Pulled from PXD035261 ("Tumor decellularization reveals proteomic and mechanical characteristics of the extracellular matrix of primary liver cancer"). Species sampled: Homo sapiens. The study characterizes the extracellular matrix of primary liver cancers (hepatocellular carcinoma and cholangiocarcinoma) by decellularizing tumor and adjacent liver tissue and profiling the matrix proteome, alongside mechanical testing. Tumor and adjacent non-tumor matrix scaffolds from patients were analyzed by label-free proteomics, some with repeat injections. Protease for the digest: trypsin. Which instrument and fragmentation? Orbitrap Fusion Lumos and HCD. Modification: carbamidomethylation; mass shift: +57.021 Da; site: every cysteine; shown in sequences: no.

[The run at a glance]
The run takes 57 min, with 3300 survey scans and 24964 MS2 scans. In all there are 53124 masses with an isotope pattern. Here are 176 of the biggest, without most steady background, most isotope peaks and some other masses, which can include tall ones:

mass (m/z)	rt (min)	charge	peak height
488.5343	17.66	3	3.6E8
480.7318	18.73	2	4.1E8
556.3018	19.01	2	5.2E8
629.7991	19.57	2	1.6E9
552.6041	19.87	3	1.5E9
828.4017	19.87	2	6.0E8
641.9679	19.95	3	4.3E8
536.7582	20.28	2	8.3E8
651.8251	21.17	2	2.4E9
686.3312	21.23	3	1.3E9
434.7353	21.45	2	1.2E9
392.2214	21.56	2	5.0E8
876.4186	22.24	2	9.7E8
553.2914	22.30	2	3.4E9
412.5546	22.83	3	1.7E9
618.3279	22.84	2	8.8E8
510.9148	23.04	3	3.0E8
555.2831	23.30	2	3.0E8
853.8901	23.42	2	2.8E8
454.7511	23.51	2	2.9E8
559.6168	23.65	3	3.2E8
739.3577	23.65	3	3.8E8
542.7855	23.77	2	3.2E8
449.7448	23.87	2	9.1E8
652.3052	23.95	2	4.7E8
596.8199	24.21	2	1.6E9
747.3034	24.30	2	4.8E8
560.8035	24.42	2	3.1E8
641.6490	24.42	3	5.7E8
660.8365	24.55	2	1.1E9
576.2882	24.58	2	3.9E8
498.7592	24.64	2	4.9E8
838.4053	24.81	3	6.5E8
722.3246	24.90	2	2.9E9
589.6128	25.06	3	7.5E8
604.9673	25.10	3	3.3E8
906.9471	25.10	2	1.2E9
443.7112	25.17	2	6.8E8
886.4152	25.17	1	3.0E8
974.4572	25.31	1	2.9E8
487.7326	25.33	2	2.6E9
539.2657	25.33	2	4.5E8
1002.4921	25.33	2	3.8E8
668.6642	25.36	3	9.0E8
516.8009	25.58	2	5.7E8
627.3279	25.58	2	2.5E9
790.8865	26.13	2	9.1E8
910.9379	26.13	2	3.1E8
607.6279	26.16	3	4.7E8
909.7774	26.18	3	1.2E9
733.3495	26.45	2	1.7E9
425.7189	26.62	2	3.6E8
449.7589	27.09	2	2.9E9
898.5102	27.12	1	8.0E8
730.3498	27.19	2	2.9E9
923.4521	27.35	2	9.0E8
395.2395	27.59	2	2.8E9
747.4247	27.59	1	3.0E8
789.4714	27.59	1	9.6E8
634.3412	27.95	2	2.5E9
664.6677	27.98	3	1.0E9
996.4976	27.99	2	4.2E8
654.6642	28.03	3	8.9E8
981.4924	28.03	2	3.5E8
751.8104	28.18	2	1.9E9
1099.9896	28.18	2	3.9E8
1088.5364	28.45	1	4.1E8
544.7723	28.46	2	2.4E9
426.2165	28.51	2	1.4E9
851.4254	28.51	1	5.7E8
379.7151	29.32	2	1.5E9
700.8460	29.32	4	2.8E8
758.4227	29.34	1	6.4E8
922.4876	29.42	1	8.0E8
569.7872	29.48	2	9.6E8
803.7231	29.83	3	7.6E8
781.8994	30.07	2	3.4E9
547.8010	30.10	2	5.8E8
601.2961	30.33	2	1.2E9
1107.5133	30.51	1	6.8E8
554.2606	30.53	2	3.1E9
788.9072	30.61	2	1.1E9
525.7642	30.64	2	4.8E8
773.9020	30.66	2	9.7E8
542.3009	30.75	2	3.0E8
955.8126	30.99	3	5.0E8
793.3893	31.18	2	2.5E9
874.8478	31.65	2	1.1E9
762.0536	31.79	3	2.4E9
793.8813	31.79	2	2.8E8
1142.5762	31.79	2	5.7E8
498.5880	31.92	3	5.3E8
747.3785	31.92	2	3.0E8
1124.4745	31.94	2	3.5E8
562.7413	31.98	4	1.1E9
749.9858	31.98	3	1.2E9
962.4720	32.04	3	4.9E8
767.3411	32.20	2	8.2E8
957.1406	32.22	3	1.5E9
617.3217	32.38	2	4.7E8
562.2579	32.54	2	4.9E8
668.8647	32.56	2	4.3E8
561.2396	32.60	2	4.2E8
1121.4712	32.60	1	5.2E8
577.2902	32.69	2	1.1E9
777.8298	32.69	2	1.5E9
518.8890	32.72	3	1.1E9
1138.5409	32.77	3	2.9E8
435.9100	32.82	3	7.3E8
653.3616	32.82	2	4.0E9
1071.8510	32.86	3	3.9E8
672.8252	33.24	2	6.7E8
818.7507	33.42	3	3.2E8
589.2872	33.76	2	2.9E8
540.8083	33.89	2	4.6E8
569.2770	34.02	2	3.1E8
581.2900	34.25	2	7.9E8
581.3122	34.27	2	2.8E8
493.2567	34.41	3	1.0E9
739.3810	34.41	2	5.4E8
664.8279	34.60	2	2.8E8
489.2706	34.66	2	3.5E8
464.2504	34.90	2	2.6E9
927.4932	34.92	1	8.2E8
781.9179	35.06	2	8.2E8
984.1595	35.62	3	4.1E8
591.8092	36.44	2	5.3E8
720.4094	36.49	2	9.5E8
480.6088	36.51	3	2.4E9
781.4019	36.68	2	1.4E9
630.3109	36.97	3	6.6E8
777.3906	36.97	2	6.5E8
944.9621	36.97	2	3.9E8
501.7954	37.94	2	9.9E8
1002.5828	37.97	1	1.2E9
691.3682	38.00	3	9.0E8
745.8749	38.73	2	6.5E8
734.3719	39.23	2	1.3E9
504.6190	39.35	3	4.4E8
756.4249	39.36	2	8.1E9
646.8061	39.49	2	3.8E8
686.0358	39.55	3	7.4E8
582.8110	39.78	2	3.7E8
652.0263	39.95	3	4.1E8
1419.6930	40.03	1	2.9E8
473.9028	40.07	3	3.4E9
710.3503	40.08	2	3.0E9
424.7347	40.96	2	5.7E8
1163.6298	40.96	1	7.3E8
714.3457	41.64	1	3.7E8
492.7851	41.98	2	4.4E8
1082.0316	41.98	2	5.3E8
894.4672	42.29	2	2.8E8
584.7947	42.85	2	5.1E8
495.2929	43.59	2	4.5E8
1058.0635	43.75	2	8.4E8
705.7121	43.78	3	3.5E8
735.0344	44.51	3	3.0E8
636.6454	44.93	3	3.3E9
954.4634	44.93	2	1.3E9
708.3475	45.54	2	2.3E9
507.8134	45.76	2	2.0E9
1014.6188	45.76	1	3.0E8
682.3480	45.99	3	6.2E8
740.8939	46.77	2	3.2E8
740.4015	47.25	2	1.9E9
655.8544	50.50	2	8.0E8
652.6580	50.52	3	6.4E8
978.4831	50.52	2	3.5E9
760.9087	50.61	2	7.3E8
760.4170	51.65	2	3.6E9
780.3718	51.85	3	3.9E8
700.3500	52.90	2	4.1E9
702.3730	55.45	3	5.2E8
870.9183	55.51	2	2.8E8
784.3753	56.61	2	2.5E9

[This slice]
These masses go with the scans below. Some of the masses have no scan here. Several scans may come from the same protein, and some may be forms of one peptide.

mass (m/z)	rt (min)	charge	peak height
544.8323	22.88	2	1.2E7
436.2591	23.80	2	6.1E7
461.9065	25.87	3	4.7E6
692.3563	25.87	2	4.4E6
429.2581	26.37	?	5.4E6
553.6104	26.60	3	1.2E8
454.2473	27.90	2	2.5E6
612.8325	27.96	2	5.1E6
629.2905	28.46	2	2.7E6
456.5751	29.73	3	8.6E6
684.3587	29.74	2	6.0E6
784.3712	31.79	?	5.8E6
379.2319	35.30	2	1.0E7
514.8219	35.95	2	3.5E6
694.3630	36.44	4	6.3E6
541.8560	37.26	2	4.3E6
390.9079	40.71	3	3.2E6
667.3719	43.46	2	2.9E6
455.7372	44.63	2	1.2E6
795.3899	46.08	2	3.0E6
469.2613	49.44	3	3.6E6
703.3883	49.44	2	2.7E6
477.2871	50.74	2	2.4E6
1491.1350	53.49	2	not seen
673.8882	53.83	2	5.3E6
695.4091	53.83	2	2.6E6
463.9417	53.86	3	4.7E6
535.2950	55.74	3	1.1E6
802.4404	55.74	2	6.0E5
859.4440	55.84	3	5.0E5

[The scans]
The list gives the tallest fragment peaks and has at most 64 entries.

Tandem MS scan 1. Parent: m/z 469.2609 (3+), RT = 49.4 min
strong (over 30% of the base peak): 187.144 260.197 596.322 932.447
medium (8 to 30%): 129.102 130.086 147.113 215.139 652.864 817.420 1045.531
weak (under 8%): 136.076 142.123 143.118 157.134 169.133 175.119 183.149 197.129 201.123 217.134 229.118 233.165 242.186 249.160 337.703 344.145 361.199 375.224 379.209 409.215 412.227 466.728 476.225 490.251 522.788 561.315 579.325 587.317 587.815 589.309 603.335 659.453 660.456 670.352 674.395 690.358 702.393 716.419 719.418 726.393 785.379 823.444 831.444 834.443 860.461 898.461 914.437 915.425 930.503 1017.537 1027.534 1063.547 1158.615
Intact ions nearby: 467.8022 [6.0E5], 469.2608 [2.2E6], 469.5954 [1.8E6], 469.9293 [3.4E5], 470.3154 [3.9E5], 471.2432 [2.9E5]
Assignment: TLFGRDLLDDLK (0.99)
Identified fragments: 147.113 y1; 260.197 y2; 375.224 y3; 490.251 y4; 603.335 y5; 716.419 y6; 831.444 y7; 522.788 y9²⁺; 596.322 y10²⁺; 652.864 y11²⁺; 215.139 b2; 690.358 b6; 129.102 y1-H2O; 130.086 y1-NH3; 242.186 y2-H2O; 1027.534 y9-NH3; 587.317 y10-H2O²⁺; 587.815 y10-NH3²⁺; 197.129 b2-H2O; 187.144 a2; 201.123 int DL-CO; 229.118 int DL; 344.145 int LDD; 361.199 int FGR; 476.225 int FGRD

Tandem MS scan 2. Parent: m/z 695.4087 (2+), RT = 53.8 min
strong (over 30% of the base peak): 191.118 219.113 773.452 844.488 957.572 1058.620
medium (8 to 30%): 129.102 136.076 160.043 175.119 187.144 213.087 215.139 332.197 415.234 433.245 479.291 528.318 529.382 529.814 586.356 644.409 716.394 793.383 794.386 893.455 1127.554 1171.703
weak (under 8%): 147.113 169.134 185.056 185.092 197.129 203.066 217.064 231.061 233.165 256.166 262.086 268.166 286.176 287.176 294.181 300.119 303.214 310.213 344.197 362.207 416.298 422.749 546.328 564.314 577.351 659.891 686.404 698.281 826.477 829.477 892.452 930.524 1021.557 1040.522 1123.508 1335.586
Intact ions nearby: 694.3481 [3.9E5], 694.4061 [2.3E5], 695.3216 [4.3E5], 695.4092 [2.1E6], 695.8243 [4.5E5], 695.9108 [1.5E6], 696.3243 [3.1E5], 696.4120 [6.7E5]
Assignment: AFLTLAEDILRK (0.99)
Identified fragments: 147.113 y1; 303.214 y2; 416.298 y3; 529.382 y4; 644.409 y5; 773.452 y6; 844.488 y7; 422.749 y7²⁺; 957.572 y8; 479.291 y8²⁺; 1058.620 y9; 529.814 y9²⁺; 1171.703 y10; 586.356 y10²⁺; 659.891 y11²⁺; 219.113 b2; 332.197 b3; 433.245 b4; 546.328 b5; 129.102 y1-H2O; 826.477 y7-H2O; 577.351 y10-H2O²⁺; 415.234 b4-H2O; 528.318 b5-H2O; 191.118 a2; 686.404 p-H2O²⁺; 187.144 int LT-CO; 197.129 int LT-H2O; 215.139 int LT; 268.166 int TLA-H2O; 286.176 int TLA; 344.197 int FLT-H2O; 362.207 int FLT

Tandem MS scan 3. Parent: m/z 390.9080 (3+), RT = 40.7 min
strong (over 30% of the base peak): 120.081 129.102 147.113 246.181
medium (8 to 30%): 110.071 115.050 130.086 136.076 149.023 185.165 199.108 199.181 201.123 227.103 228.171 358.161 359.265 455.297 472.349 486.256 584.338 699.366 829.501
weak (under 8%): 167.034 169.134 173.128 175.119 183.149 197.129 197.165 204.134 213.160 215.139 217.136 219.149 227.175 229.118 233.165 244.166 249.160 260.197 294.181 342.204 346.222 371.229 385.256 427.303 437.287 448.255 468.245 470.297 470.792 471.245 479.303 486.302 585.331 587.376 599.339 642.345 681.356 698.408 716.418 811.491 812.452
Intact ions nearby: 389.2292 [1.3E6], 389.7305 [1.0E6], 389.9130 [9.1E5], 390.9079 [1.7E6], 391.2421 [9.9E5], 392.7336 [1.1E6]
Assignment: GGVKLEDLIVK (0.99)
Identified fragments: 147.113 y1; 246.181 y2; 359.265 y3; 472.349 y4; 587.376 y5; 716.418 y6; 829.501 y7; 479.303 y8²⁺; 115.050 b2; 455.297 b5; 584.338 b6; 699.366 b7; 812.452 b8; 129.102 y1-H2O; 130.086 y1-NH3; 228.171 y2-H2O; 698.408 y6-H2O; 811.491 y7-H2O; 470.297 y8-H2O²⁺; 470.792 y8-NH3²⁺; 437.287 b5-H2O; 219.149 b5-H2O²⁺; 681.356 b7-H2O; 427.303 a5; 342.204 int DLI; 358.161 int LED; 371.229 int KLE; 471.245 int LEDL; 486.256 int KLED

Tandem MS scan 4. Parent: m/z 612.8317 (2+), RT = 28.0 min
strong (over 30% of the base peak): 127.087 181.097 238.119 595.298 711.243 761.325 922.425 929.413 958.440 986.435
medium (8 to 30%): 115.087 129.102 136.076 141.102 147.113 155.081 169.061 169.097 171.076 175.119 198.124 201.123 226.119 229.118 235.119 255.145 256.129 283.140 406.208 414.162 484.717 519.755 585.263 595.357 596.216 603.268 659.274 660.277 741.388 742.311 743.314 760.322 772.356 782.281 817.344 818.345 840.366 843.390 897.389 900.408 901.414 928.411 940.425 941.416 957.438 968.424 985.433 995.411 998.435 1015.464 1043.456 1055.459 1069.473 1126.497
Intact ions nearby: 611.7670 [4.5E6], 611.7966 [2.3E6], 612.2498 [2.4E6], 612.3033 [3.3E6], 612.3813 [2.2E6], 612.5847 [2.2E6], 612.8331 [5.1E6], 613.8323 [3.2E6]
Assignment: GVVEVTHDLQK (0.55) / PASRAPEGPVSR picked at isotope +1 (0.05)
Identified fragments (best match): 147.113 y1; 741.388 y6; 129.102 a2

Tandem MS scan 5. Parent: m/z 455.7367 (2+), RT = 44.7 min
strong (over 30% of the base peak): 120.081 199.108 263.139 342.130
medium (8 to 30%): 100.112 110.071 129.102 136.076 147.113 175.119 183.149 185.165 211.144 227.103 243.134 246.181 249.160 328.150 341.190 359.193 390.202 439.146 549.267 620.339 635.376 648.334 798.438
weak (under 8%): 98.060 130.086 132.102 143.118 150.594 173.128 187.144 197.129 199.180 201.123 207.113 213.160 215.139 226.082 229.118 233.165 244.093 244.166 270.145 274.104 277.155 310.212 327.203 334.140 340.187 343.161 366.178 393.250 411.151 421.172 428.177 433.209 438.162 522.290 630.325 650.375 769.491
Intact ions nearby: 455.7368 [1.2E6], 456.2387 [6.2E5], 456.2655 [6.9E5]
Assignment: KSDAFVPF (0.30) / VYYSPGPK (0.05)
Identified fragments (best match): 263.139 y2; 549.267 b5; 648.334 b6; 199.108 b2-NH3; 630.325 b6-H2O; 620.339 a6; 274.104 int SDA; 334.140 int DAF; 421.172 int SDAF; 433.209 int DAFV; 120.081 imm. F

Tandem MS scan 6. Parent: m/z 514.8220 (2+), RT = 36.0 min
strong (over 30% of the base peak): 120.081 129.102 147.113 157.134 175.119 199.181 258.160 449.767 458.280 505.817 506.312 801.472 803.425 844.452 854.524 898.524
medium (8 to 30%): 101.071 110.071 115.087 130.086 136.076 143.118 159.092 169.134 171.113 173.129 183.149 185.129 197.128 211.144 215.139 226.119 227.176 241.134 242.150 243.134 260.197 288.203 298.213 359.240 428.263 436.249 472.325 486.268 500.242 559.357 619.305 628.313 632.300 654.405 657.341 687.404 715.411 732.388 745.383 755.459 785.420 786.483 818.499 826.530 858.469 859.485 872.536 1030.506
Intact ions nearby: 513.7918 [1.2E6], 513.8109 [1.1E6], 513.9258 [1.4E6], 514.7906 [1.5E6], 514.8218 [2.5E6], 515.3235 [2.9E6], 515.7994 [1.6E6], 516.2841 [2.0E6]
Assignment: LPFQRLVR (0.99)
Identified fragments: 175.119 y1; 818.499 y6; 458.280 y7²⁺; 211.144 b2; 486.268 b4; 755.459 b6; 854.524 b7; 654.405 y5-NH3; 801.472 y6-NH3; 898.524 y7-NH3; 449.767 y7-NH3²⁺; 183.149 a2; 826.530 a7; 505.817 p-H2O²⁺; 506.312 p-NH3²⁺; 101.071 imm. Q; 120.081 imm. F

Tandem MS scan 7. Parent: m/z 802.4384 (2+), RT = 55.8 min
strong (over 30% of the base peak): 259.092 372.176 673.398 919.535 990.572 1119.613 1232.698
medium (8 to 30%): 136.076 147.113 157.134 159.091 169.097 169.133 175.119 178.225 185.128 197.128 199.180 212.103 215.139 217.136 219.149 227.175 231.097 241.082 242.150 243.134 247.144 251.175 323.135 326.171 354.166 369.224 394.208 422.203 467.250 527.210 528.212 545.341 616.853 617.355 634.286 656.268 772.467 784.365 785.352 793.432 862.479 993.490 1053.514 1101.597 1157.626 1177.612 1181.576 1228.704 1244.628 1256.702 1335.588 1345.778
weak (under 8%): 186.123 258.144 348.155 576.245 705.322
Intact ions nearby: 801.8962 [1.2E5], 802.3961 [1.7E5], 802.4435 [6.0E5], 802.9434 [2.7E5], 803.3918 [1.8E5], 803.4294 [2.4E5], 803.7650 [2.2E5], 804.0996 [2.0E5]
Assignment: EEIIEAFVQELRK (0.99)
Identified fragments: 147.113 y1; 545.341 y4; 673.398 y5; 772.467 y6; 919.535 y7; 990.572 y8; 1119.613 y9; 1232.698 y10; 616.853 y10²⁺; 1345.778 y11; 259.092 b2; 372.176 b3; 1101.597 y9-H2O; 241.082 b2-H2O; 354.166 b3-H2O; 467.250 b4-H2O; 231.097 a2; 793.432 p-H2O²⁺; 199.180 int II-CO; 215.139 int EI-CO; 219.149 int FV-CO; 227.175 int II; 243.134 int EI; 247.144 int FV; 348.155 int EAF; 617.355 y10²⁺ iso1

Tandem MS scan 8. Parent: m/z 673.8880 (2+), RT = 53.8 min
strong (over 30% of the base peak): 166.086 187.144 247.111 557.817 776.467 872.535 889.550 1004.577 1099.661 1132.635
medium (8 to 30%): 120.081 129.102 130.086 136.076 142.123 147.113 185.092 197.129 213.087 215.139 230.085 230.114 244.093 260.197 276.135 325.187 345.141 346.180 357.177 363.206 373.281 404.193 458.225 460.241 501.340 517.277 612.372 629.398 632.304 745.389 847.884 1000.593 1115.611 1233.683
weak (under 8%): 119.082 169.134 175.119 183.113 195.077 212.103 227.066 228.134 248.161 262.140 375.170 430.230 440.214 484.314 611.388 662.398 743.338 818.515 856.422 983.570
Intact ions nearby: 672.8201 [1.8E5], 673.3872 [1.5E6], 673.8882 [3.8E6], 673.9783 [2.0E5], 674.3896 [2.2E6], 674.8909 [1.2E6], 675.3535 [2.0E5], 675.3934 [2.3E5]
Assignment: ITQDIFQQLLK (0.99)
Identified fragments: 147.113 y1; 260.197 y2; 373.281 y3; 501.340 y4; 629.398 y5; 776.467 y6; 889.550 y7; 1004.577 y8; 1132.635 y9; 1233.683 y10; 215.139 b2; 458.225 b4; 129.102 y1-H2O; 130.086 y1-NH3; 484.314 y4-NH3; 612.372 y5-NH3; 1115.611 y9-NH3; 557.817 y9-H2O²⁺; 197.129 b2-H2O; 325.187 b3-H2O; 440.214 b4-H2O; 187.144 a2; 430.230 a4; 212.103 int TQ-H2O; 230.114 int TQ; 244.093 int QD; 276.135 int FQ; 345.141 int TQD; 357.177 int QDI; 404.193 int FQQ; 517.277 int IFQQ; 120.081 imm. F
Apparently also in the isolation window: VM(ox)VQPINLIFR (2+, m/z 673.39): 175.119 y1; 247.111 b2; 346.180 b3; 662.398 y5; 872.535 y7; 1000.593 y8; 1099.661 y9

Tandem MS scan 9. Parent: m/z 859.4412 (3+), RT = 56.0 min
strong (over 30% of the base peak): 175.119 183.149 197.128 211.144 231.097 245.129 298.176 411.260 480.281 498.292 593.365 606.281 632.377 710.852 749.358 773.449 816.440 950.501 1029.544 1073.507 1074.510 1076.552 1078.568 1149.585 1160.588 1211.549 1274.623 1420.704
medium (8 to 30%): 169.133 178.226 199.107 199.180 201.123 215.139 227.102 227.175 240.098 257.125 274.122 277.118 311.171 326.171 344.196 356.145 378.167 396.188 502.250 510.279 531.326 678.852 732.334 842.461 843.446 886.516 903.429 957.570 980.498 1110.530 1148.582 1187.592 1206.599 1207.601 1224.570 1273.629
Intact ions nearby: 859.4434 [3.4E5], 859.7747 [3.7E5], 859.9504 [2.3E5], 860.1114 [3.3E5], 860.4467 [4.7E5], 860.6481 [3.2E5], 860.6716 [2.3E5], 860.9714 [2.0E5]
Assignment: QGAPGQGGGGGLSHEDTLALLEGLVSR (0.60)
Identified fragments: 175.119 y1; 531.326 y5; 773.449 y7; 957.570 y9; 1160.588 y24²⁺; 257.125 b3; 344.196 y3-NH3; 1187.592 y25-NH3²⁺; 240.098 b3-NH3

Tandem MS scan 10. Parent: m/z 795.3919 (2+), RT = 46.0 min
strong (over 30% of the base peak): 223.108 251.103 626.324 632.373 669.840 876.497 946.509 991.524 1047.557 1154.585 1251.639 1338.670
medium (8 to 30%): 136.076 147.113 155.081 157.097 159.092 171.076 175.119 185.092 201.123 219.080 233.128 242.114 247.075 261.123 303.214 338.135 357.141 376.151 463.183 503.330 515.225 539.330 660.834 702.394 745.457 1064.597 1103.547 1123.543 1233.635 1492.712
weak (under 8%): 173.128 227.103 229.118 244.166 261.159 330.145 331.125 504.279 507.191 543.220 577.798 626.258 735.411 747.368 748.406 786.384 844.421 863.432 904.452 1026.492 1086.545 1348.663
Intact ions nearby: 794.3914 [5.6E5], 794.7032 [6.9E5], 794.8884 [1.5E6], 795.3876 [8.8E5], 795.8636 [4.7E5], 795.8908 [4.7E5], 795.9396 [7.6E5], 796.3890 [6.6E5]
Assignment: PGSDWTPNAQFITR (0.98)
Identified fragments: 175.119 y1; 735.411 y6; 946.509 y8; 1047.557 y9; 1233.635 y10; 1348.663 y11; 1492.712 y13; 155.081 b2; 242.114 b3; 357.141 b4; 543.220 b5; 626.258 b6-H2O; 515.225 a5; 786.384 p-H2O²⁺; 159.092 imm. W
Apparently also in the isolation window: SYSPYDMLESIRK (2+, m/z 794.89): 147.113 y1; 251.103 b2; 303.214 y2; 338.135 b3; 503.330 y4; 632.373 y5; 745.457 y6; 876.497 y7; 991.524 y8; 1154.585 y9; 1251.639 y10; 1338.670 y11

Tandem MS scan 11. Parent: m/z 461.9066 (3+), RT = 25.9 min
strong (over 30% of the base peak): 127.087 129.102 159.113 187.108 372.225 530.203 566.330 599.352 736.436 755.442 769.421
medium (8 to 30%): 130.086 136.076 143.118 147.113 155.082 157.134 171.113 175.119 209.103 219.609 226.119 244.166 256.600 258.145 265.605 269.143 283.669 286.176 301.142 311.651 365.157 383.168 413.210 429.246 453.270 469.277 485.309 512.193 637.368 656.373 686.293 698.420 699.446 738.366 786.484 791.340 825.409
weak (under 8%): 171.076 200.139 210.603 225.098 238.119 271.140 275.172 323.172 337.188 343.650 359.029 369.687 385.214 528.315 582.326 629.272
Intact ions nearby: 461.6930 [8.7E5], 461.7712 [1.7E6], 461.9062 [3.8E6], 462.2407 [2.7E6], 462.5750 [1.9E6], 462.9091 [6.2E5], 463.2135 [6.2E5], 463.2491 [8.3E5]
Assignment: AHSSM(ox)VGVNLPQK (0.99)
Identified fragments: 147.113 y1; 275.172 y2; 372.225 y3; 485.309 y4; 599.352 y5; 698.420 y6; 755.442 y7; 209.103 b2; 383.168 b4; 530.203 b5; 265.605 b5²⁺; 629.272 b6; 686.293 b7; 343.650 b7²⁺; 129.102 y1-H2O; 130.086 y1-NH3; 258.145 y2-NH3; 582.326 y5-NH3; 365.157 b4-H2O; 512.193 b5-H2O; 256.600 b5-H2O²⁺; 271.140 int GVN
Apparently also in the isolation window: SVVAPPGAPK (2+, m/z 461.77): 187.108 b2; 244.166 y2; 286.176 b3; 469.277 y5; 566.330 y6; 637.368 y7; 736.436 y8

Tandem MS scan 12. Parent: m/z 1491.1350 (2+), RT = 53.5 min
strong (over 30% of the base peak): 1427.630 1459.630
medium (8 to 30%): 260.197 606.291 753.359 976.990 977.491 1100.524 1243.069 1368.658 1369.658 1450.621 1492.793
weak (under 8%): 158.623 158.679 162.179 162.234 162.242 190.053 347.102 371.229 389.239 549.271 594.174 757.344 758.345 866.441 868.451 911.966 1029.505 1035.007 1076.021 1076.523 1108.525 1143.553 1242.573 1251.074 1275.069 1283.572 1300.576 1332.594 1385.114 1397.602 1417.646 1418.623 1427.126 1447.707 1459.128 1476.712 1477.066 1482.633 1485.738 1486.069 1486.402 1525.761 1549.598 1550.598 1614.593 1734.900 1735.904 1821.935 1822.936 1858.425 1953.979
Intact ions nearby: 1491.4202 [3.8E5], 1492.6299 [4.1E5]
Assignment: (ac)-M(ox)EDSM(ox)DMDMSPLRPQNYLFGCELK (0.45) / (ac)-M(ox)EDSMDM(ox)DMSPLRPQNYLFGCELK (0.40) / (ac)-MEDSM(ox)DM(ox)DMSPLRPQNYLFGCELK (0.05)
Identified fragments (best match): 260.197 y2; 389.239 y3; 549.271 y4; 606.291 y5; 753.359 y6; 866.441 y7; 1029.505 y8; 1143.553 y9; 1368.658 y11; 1734.900 y14; 1821.935 y15; 976.990 y16²⁺; 190.053 b1; 371.229 y3-H2O; 1549.598 b13-CH4SO; 1459.128 p-CH4SO²⁺; 347.102 int GCE; 977.491 y16²⁺ iso1; 1369.658 y11 iso1; 1550.598 b13-CH4SO iso1; 1735.904 y14 iso1; 1822.936 y15 iso1

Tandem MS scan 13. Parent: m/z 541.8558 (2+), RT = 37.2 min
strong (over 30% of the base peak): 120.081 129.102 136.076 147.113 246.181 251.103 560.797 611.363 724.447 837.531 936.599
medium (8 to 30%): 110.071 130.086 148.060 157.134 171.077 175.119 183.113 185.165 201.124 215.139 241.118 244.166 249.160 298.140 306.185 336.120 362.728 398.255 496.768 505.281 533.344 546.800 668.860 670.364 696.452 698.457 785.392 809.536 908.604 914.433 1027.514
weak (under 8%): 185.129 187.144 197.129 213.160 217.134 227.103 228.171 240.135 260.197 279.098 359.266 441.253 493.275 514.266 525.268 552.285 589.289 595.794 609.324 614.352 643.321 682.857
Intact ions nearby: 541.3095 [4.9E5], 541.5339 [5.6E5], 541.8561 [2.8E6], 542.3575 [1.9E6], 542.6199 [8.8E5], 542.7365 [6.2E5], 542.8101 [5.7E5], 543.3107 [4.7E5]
Assignment: RLQVNLLVK (0.99)
Identified fragments: 147.113 y1; 246.181 y2; 359.266 y3; 398.255 b3; 611.363 b5; 306.185 b5²⁺; 724.447 b6; 362.728 b6²⁺; 837.531 b7; 936.599 b8; 129.102 y1-H2O; 130.086 y1-NH3; 228.171 y2-H2O; 696.452 a6; 809.536 a7; 908.604 a8; 533.344 p-NH3²⁺; 185.165 int LV-CO; 213.160 int LV

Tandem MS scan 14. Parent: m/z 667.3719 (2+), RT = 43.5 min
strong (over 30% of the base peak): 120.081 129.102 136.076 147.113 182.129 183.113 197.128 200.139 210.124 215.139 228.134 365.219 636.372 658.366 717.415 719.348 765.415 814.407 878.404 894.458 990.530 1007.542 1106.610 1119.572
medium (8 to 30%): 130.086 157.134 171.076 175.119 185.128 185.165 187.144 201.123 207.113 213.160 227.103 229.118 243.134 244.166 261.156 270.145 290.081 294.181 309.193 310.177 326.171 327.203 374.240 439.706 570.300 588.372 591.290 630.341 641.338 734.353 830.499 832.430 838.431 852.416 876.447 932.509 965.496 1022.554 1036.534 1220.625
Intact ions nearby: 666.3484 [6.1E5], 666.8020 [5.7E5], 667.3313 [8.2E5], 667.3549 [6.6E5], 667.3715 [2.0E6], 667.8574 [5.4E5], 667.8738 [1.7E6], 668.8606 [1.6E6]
Assignment: QVVLEEGTIAFK (0.99)
Identified fragments: 147.113 y1; 294.181 y2; 365.219 y3; 636.372 y6; 765.415 y7; 894.458 y8; 1007.542 y9; 1106.610 y10; 228.134 b2; 327.203 b3; 129.102 y1-H2O; 130.086 y1-NH3; 876.447 y8-H2O; 210.124 b2-H2O; 309.193 b3-H2O; 310.177 b3-NH3; 838.431 b8-H2O; 1022.554 b10-H2O; 200.139 a2; 658.366 p-H2O²⁺; 157.134 int IA-CO; 185.128 int IA; 185.165 int VL-CO; 187.144 int TI-CO; 197.128 int TI-H2O; 213.160 int VL; 215.139 int TI; 243.134 int LE; 120.081 imm. F

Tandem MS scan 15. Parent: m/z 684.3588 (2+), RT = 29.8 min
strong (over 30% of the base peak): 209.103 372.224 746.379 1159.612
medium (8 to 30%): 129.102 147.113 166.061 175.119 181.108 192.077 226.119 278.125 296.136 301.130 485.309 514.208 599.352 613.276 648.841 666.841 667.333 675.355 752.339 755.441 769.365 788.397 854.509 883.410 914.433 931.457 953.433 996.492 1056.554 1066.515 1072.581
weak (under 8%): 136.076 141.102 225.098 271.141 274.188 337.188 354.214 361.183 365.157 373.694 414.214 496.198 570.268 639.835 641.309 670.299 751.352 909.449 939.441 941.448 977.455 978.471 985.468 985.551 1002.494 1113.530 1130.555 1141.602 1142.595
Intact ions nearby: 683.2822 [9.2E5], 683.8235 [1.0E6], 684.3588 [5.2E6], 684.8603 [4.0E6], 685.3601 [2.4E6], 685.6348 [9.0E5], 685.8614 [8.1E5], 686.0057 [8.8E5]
Relative to scan 11, the neutral mass is about 15.99 Da lighter. Recurring here: scan 11's b2, y1, y3, y4, y5 and y7. Shifted by that mass: scan 11's b5 to 514.208, b6 to 613.276, b7 to 670.299.
Assignment: AHSSMVGVNLPQK (0.99)
Identified fragments: 147.113 y1; 372.224 y3; 485.309 y4; 599.352 y5; 755.441 y7; 854.509 y8; 985.551 y9; 1072.581 y10; 1159.612 y11; 648.841 y12²⁺; 209.103 b2; 296.136 b3; 514.208 b5; 613.276 b6; 670.299 b7; 769.365 b8; 883.410 b9; 996.492 b10; 129.102 y1-H2O; 354.214 y3-H2O; 1141.602 y11-H2O; 1142.595 y11-NH3; 639.835 y12-H2O²⁺; 278.125 b3-H2O; 365.157 b4-H2O; 496.198 b5-H2O; 751.352 b8-H2O; 181.108 a2; 675.355 p-H2O²⁺; 225.098 int HS; 226.119 int PQ; 271.141 int GVN

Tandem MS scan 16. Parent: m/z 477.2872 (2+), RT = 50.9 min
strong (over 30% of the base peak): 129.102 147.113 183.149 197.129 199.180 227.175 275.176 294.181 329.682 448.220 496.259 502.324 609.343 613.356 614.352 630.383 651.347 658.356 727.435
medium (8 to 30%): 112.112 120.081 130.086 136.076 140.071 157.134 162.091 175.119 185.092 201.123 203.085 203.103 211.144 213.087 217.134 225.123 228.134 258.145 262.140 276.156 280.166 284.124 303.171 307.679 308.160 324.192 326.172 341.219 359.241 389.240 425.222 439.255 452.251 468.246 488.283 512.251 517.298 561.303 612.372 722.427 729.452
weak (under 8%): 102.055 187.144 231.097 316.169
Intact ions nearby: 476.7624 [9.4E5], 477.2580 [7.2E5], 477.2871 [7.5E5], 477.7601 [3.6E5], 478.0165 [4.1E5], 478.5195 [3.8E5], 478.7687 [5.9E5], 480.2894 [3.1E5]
Assignment: (pyro)-QIVQLIEK (0.99)
Identified fragments: 147.113 y1; 276.156 y2; 389.240 y3; 502.324 y4; 630.383 y5; 729.452 y6; 225.123 b2; 324.192 b3; 452.251 b4; 129.102 y1-H2O; 130.086 y1-NH3; 258.145 y2-H2O; 612.372 y5-H2O; 613.356 y5-NH3; 197.129 a2; 341.219 int IVQ; 102.055 imm. E
Apparently also in the isolation window: ETLLAMFK (2+, m/z 476.76): 231.097 b2; 294.181 y2; 425.222 y3; 496.259 y4; 609.343 y5; 722.427 y6

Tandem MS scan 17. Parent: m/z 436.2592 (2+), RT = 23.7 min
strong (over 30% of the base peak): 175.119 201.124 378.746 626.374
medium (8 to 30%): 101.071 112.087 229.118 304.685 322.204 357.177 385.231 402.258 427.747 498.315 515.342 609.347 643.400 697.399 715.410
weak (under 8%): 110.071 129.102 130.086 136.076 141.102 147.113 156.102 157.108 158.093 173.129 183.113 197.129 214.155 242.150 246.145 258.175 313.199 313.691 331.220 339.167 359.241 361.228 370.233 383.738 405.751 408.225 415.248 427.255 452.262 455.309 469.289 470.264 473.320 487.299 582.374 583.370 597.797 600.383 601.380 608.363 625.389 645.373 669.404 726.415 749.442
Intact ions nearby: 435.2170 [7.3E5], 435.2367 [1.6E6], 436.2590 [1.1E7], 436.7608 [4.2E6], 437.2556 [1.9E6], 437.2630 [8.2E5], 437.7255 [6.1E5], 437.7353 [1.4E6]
Assignment: DIQLARR (0.99)
Identified fragments: 175.119 y1; 331.220 y2; 402.258 y3; 515.342 y4; 258.175 y4²⁺; 643.400 y5; 322.204 y5²⁺; 378.746 y6²⁺; 229.118 b2; 357.177 b3; 470.264 b4; 697.399 b6; 157.108 y1-H2O; 158.093 y1-NH3; 385.231 y3-NH3; 498.315 y4-NH3; 626.374 y5-NH3; 313.691 y5-NH3²⁺; 370.233 y6-NH3²⁺; 339.167 b3-H2O; 201.124 a2; 669.404 a6; 427.255 p-H2O²⁺; 427.747 p-NH3²⁺; 214.155 int IQ-CO; 242.150 int IQ; 469.289 int QLAR; 101.071 imm. Q; 112.087 imm. R-NH3

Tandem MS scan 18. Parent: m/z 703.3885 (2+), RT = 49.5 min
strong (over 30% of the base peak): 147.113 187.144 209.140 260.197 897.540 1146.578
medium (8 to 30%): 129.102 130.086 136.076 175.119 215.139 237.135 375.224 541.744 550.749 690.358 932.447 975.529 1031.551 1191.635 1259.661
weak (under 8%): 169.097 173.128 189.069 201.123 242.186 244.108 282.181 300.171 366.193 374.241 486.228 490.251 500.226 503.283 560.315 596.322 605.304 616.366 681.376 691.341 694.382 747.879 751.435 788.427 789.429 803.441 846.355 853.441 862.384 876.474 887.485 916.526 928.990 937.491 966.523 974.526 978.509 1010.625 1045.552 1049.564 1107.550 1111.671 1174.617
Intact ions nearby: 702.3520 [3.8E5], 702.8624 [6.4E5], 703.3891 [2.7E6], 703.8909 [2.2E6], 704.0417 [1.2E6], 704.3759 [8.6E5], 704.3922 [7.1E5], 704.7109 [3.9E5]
The same neutral mass as scan 1, in a different charge state and at about the same time. Shared peaks include scan 1's b2, b6, y1, y2, y3, y4 and y10²⁺.
Assignment: TLFGRDLLDDLK (0.99)
Identified fragments: 147.113 y1; 260.197 y2; 375.224 y3; 490.251 y4; 1191.635 y10; 596.322 y10²⁺; 215.139 b2; 690.358 b6; 803.441 b7; 916.526 b8; 1031.551 b9; 1146.578 b10; 1259.661 b11; 129.102 y1-H2O; 130.086 y1-NH3; 242.186 y2-H2O; 1174.617 y10-NH3; 187.144 a2; 694.382 p-H2O²⁺

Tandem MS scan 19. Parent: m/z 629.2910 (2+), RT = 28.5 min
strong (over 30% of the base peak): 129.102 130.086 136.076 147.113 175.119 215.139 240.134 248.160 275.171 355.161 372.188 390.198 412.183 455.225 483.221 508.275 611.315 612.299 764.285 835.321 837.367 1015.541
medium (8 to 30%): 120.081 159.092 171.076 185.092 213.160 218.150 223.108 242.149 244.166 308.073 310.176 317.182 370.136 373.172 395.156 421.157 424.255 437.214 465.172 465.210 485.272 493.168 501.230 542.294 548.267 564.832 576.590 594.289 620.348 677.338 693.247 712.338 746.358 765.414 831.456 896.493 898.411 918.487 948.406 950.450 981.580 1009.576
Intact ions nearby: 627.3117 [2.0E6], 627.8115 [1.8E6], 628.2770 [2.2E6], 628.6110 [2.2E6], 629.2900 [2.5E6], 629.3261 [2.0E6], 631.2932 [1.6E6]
Assignment: (pyro)-QEDHAEAALYK (0.99)
Identified fragments: 147.113 y1; 310.176 y2; 765.414 y7; 493.168 b4; 693.247 b6; 764.285 b7; 835.321 b8; 948.406 b9; 129.102 y1-H2O; 130.086 y1-NH3; 465.172 a4; 136.076 imm. Y

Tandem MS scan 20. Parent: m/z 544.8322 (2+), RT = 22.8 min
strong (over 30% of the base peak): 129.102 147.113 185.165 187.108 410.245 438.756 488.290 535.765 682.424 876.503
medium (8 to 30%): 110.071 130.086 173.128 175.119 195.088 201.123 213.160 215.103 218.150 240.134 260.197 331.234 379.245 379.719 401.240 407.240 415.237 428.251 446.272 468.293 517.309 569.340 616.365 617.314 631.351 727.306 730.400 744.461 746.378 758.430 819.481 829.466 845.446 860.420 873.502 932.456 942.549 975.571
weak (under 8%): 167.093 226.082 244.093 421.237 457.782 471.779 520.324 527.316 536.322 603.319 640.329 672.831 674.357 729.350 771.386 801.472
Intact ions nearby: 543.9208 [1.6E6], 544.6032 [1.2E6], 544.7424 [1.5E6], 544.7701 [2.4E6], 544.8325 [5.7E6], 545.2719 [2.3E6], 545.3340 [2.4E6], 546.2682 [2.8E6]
Assignment: IVGHLTHALK (0.99)
Identified fragments: 147.113 y1; 260.197 y2; 331.234 y3; 468.293 y4; 569.340 y5; 682.424 y6; 819.481 y7; 410.245 y7²⁺; 876.503 y8; 438.756 y8²⁺; 975.571 y9; 488.290 y9²⁺; 213.160 b2; 407.240 b4; 520.324 b5; 758.430 b7; 379.719 b7²⁺; 829.466 b8; 415.237 b8²⁺; 942.549 b9; 471.779 b9²⁺; 129.102 y1-H2O; 130.086 y1-NH3; 801.472 y7-H2O; 401.240 y7-H2O²⁺; 185.165 a2; 379.245 a4; 536.322 p-NH3²⁺; 167.093 int GH-CO; 195.088 int GH; 110.071 imm. H
Apparently also in the isolation window: QDVDNASLAR (2+, m/z 544.77): 175.119 y1; 244.093 b2; 446.272 y4; 517.309 y5; 631.351 y6; 746.378 y7; 845.446 y8

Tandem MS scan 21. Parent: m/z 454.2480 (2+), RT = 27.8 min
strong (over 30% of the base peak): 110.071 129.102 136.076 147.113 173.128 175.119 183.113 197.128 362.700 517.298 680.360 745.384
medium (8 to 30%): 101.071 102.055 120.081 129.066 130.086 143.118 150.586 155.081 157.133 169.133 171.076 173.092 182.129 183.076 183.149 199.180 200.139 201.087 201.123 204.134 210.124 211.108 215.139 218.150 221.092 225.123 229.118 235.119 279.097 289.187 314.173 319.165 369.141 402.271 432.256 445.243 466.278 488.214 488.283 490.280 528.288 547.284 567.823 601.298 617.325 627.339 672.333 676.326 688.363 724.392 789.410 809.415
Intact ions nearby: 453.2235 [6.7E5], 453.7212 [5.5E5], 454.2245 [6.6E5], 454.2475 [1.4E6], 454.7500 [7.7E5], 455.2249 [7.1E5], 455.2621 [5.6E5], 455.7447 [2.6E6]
Assignment: QVYDIAAK (0.99)
Identified fragments: 147.113 y1; 218.150 y2; 289.187 y3; 402.271 y4; 517.298 y5; 680.360 y6; 129.102 y1-H2O; 130.086 y1-NH3; 201.123 y2-NH3; 210.124 b2-H2O; 211.108 b2-NH3; 488.214 b4-H2O; 601.298 b5-H2O; 672.333 b6-H2O; 101.071 a1; 200.139 a2; 445.243 p-H2O²⁺; 136.076 imm. Y

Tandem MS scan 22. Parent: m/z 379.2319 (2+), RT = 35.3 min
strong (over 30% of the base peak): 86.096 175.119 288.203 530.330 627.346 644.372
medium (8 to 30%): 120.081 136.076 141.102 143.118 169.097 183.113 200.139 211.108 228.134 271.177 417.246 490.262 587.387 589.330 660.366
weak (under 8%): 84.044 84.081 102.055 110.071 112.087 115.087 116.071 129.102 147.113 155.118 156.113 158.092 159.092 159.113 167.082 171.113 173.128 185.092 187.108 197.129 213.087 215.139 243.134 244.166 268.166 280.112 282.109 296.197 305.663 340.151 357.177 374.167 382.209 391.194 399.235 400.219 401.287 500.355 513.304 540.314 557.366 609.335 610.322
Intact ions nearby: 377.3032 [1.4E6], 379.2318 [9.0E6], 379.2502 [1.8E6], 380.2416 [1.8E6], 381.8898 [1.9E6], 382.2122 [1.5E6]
Assignment: GLGELLR (0.90)
Identified fragments: 175.119 y1; 288.203 y2; 401.287 y3; 530.330 y4; 171.113 b2; 228.134 b3; 357.177 b4; 158.092 y1-NH3; 271.177 y2-NH3; 513.304 y4-NH3; 143.118 a2; 200.139 a3; 215.139 int EL-CO; 243.134 int EL; 84.044 imm. E-H2O; 86.096 imm. L/I; 102.055 imm. E; 112.087 imm. R-NH3

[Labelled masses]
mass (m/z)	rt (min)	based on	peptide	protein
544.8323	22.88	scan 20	IVGHLTHALK	ACAT1
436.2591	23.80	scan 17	DIQLARR	H3-3A (or a close relative)
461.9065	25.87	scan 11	AHSSM(ox)VGVNLPQK	PGK1
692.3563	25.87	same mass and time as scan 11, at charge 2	AHSSM(ox)VGVNLPQK	PGK1
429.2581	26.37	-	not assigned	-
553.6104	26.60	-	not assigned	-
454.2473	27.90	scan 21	QVYDIAAK	AGPS
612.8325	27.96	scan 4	GVVEVTHDLQK (uncertain)	SERPINH1, if the peptide is right
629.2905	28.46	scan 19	(pyro)-QEDHAEAALYK	KIT
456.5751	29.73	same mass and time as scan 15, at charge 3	AHSSMVGVNLPQK	PGK1
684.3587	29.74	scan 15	AHSSMVGVNLPQK	PGK1
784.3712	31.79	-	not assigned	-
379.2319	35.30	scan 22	GLGELLR	SERPINH1 (or a close relative)
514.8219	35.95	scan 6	LPFQRLVR	H3-3A (or a close relative)
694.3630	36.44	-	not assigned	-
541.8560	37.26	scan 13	RLQVNLLVK	CD36
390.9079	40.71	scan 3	GGVKLEDLIVK	ACAT1
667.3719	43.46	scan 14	QVVLEEGTIAFK	CD36
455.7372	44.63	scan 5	KSDAFVPF (only a guess)	CYP2A13 (or a close relative), if the peptide is right
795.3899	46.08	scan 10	PGSDWTPNAQFITR	MARS1
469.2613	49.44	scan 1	TLFGRDLLDDLK	ANXA5
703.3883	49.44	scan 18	TLFGRDLLDDLK	ANXA5
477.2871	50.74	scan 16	(pyro)-QIVQLIEK	KIT
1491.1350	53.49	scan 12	(ac)-M(ox)EDSM(ox)DMDMSPLRPQNYLFGCELK (site uncertain)	NPM1
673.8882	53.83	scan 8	ITQDIFQQLLK	MARS1
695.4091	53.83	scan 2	AFLTLAEDILRK	RAB10
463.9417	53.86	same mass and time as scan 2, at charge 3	AFLTLAEDILRK	RAB10
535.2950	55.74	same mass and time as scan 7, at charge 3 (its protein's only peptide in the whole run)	EEIIEAFVQELRK	VASP (rests on one peptide)
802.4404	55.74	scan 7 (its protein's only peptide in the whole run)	EEIIEAFVQELRK	VASP (rests on one peptide)
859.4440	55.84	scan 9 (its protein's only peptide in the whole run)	QGAPGQGGGGGLSHEDTLALLEGLVSR (uncertain)	SUN2, if the peptide is right (rests on one peptide)

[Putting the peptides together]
- Scans 3 and 20: 2 peptides of Acetyl-CoA acetyltransferase, mitochondrial (ACAT1, P24752). These scans cover residues 171-181 and 394-403 of its 427 residues.
- Scans 6 and 17: 2 peptides of Histone H3.3 (H3-3A, P84243). These scans cover residues 66-73 and 124-130 of its 136 residues. Each could also come from a close relative.
- Scans 8 and 10: 2 peptides of Methionine--tRNA ligase, cytoplasmic (MARS1, P56192). These scans cover residues 365-375 and 470-483 of its 900 residues.
- Scans 13 and 14: 2 peptides of Platelet glycoprotein 4 (CD36, P16671). These scans cover residues 41-52 and 386-394 of its 472 residues.
- Scans 16 and 19: 2 peptides of Mast/stem cell growth factor receptor Kit (KIT, P10721). These scans cover residues 694-704 and 919-926 of its 976 residues.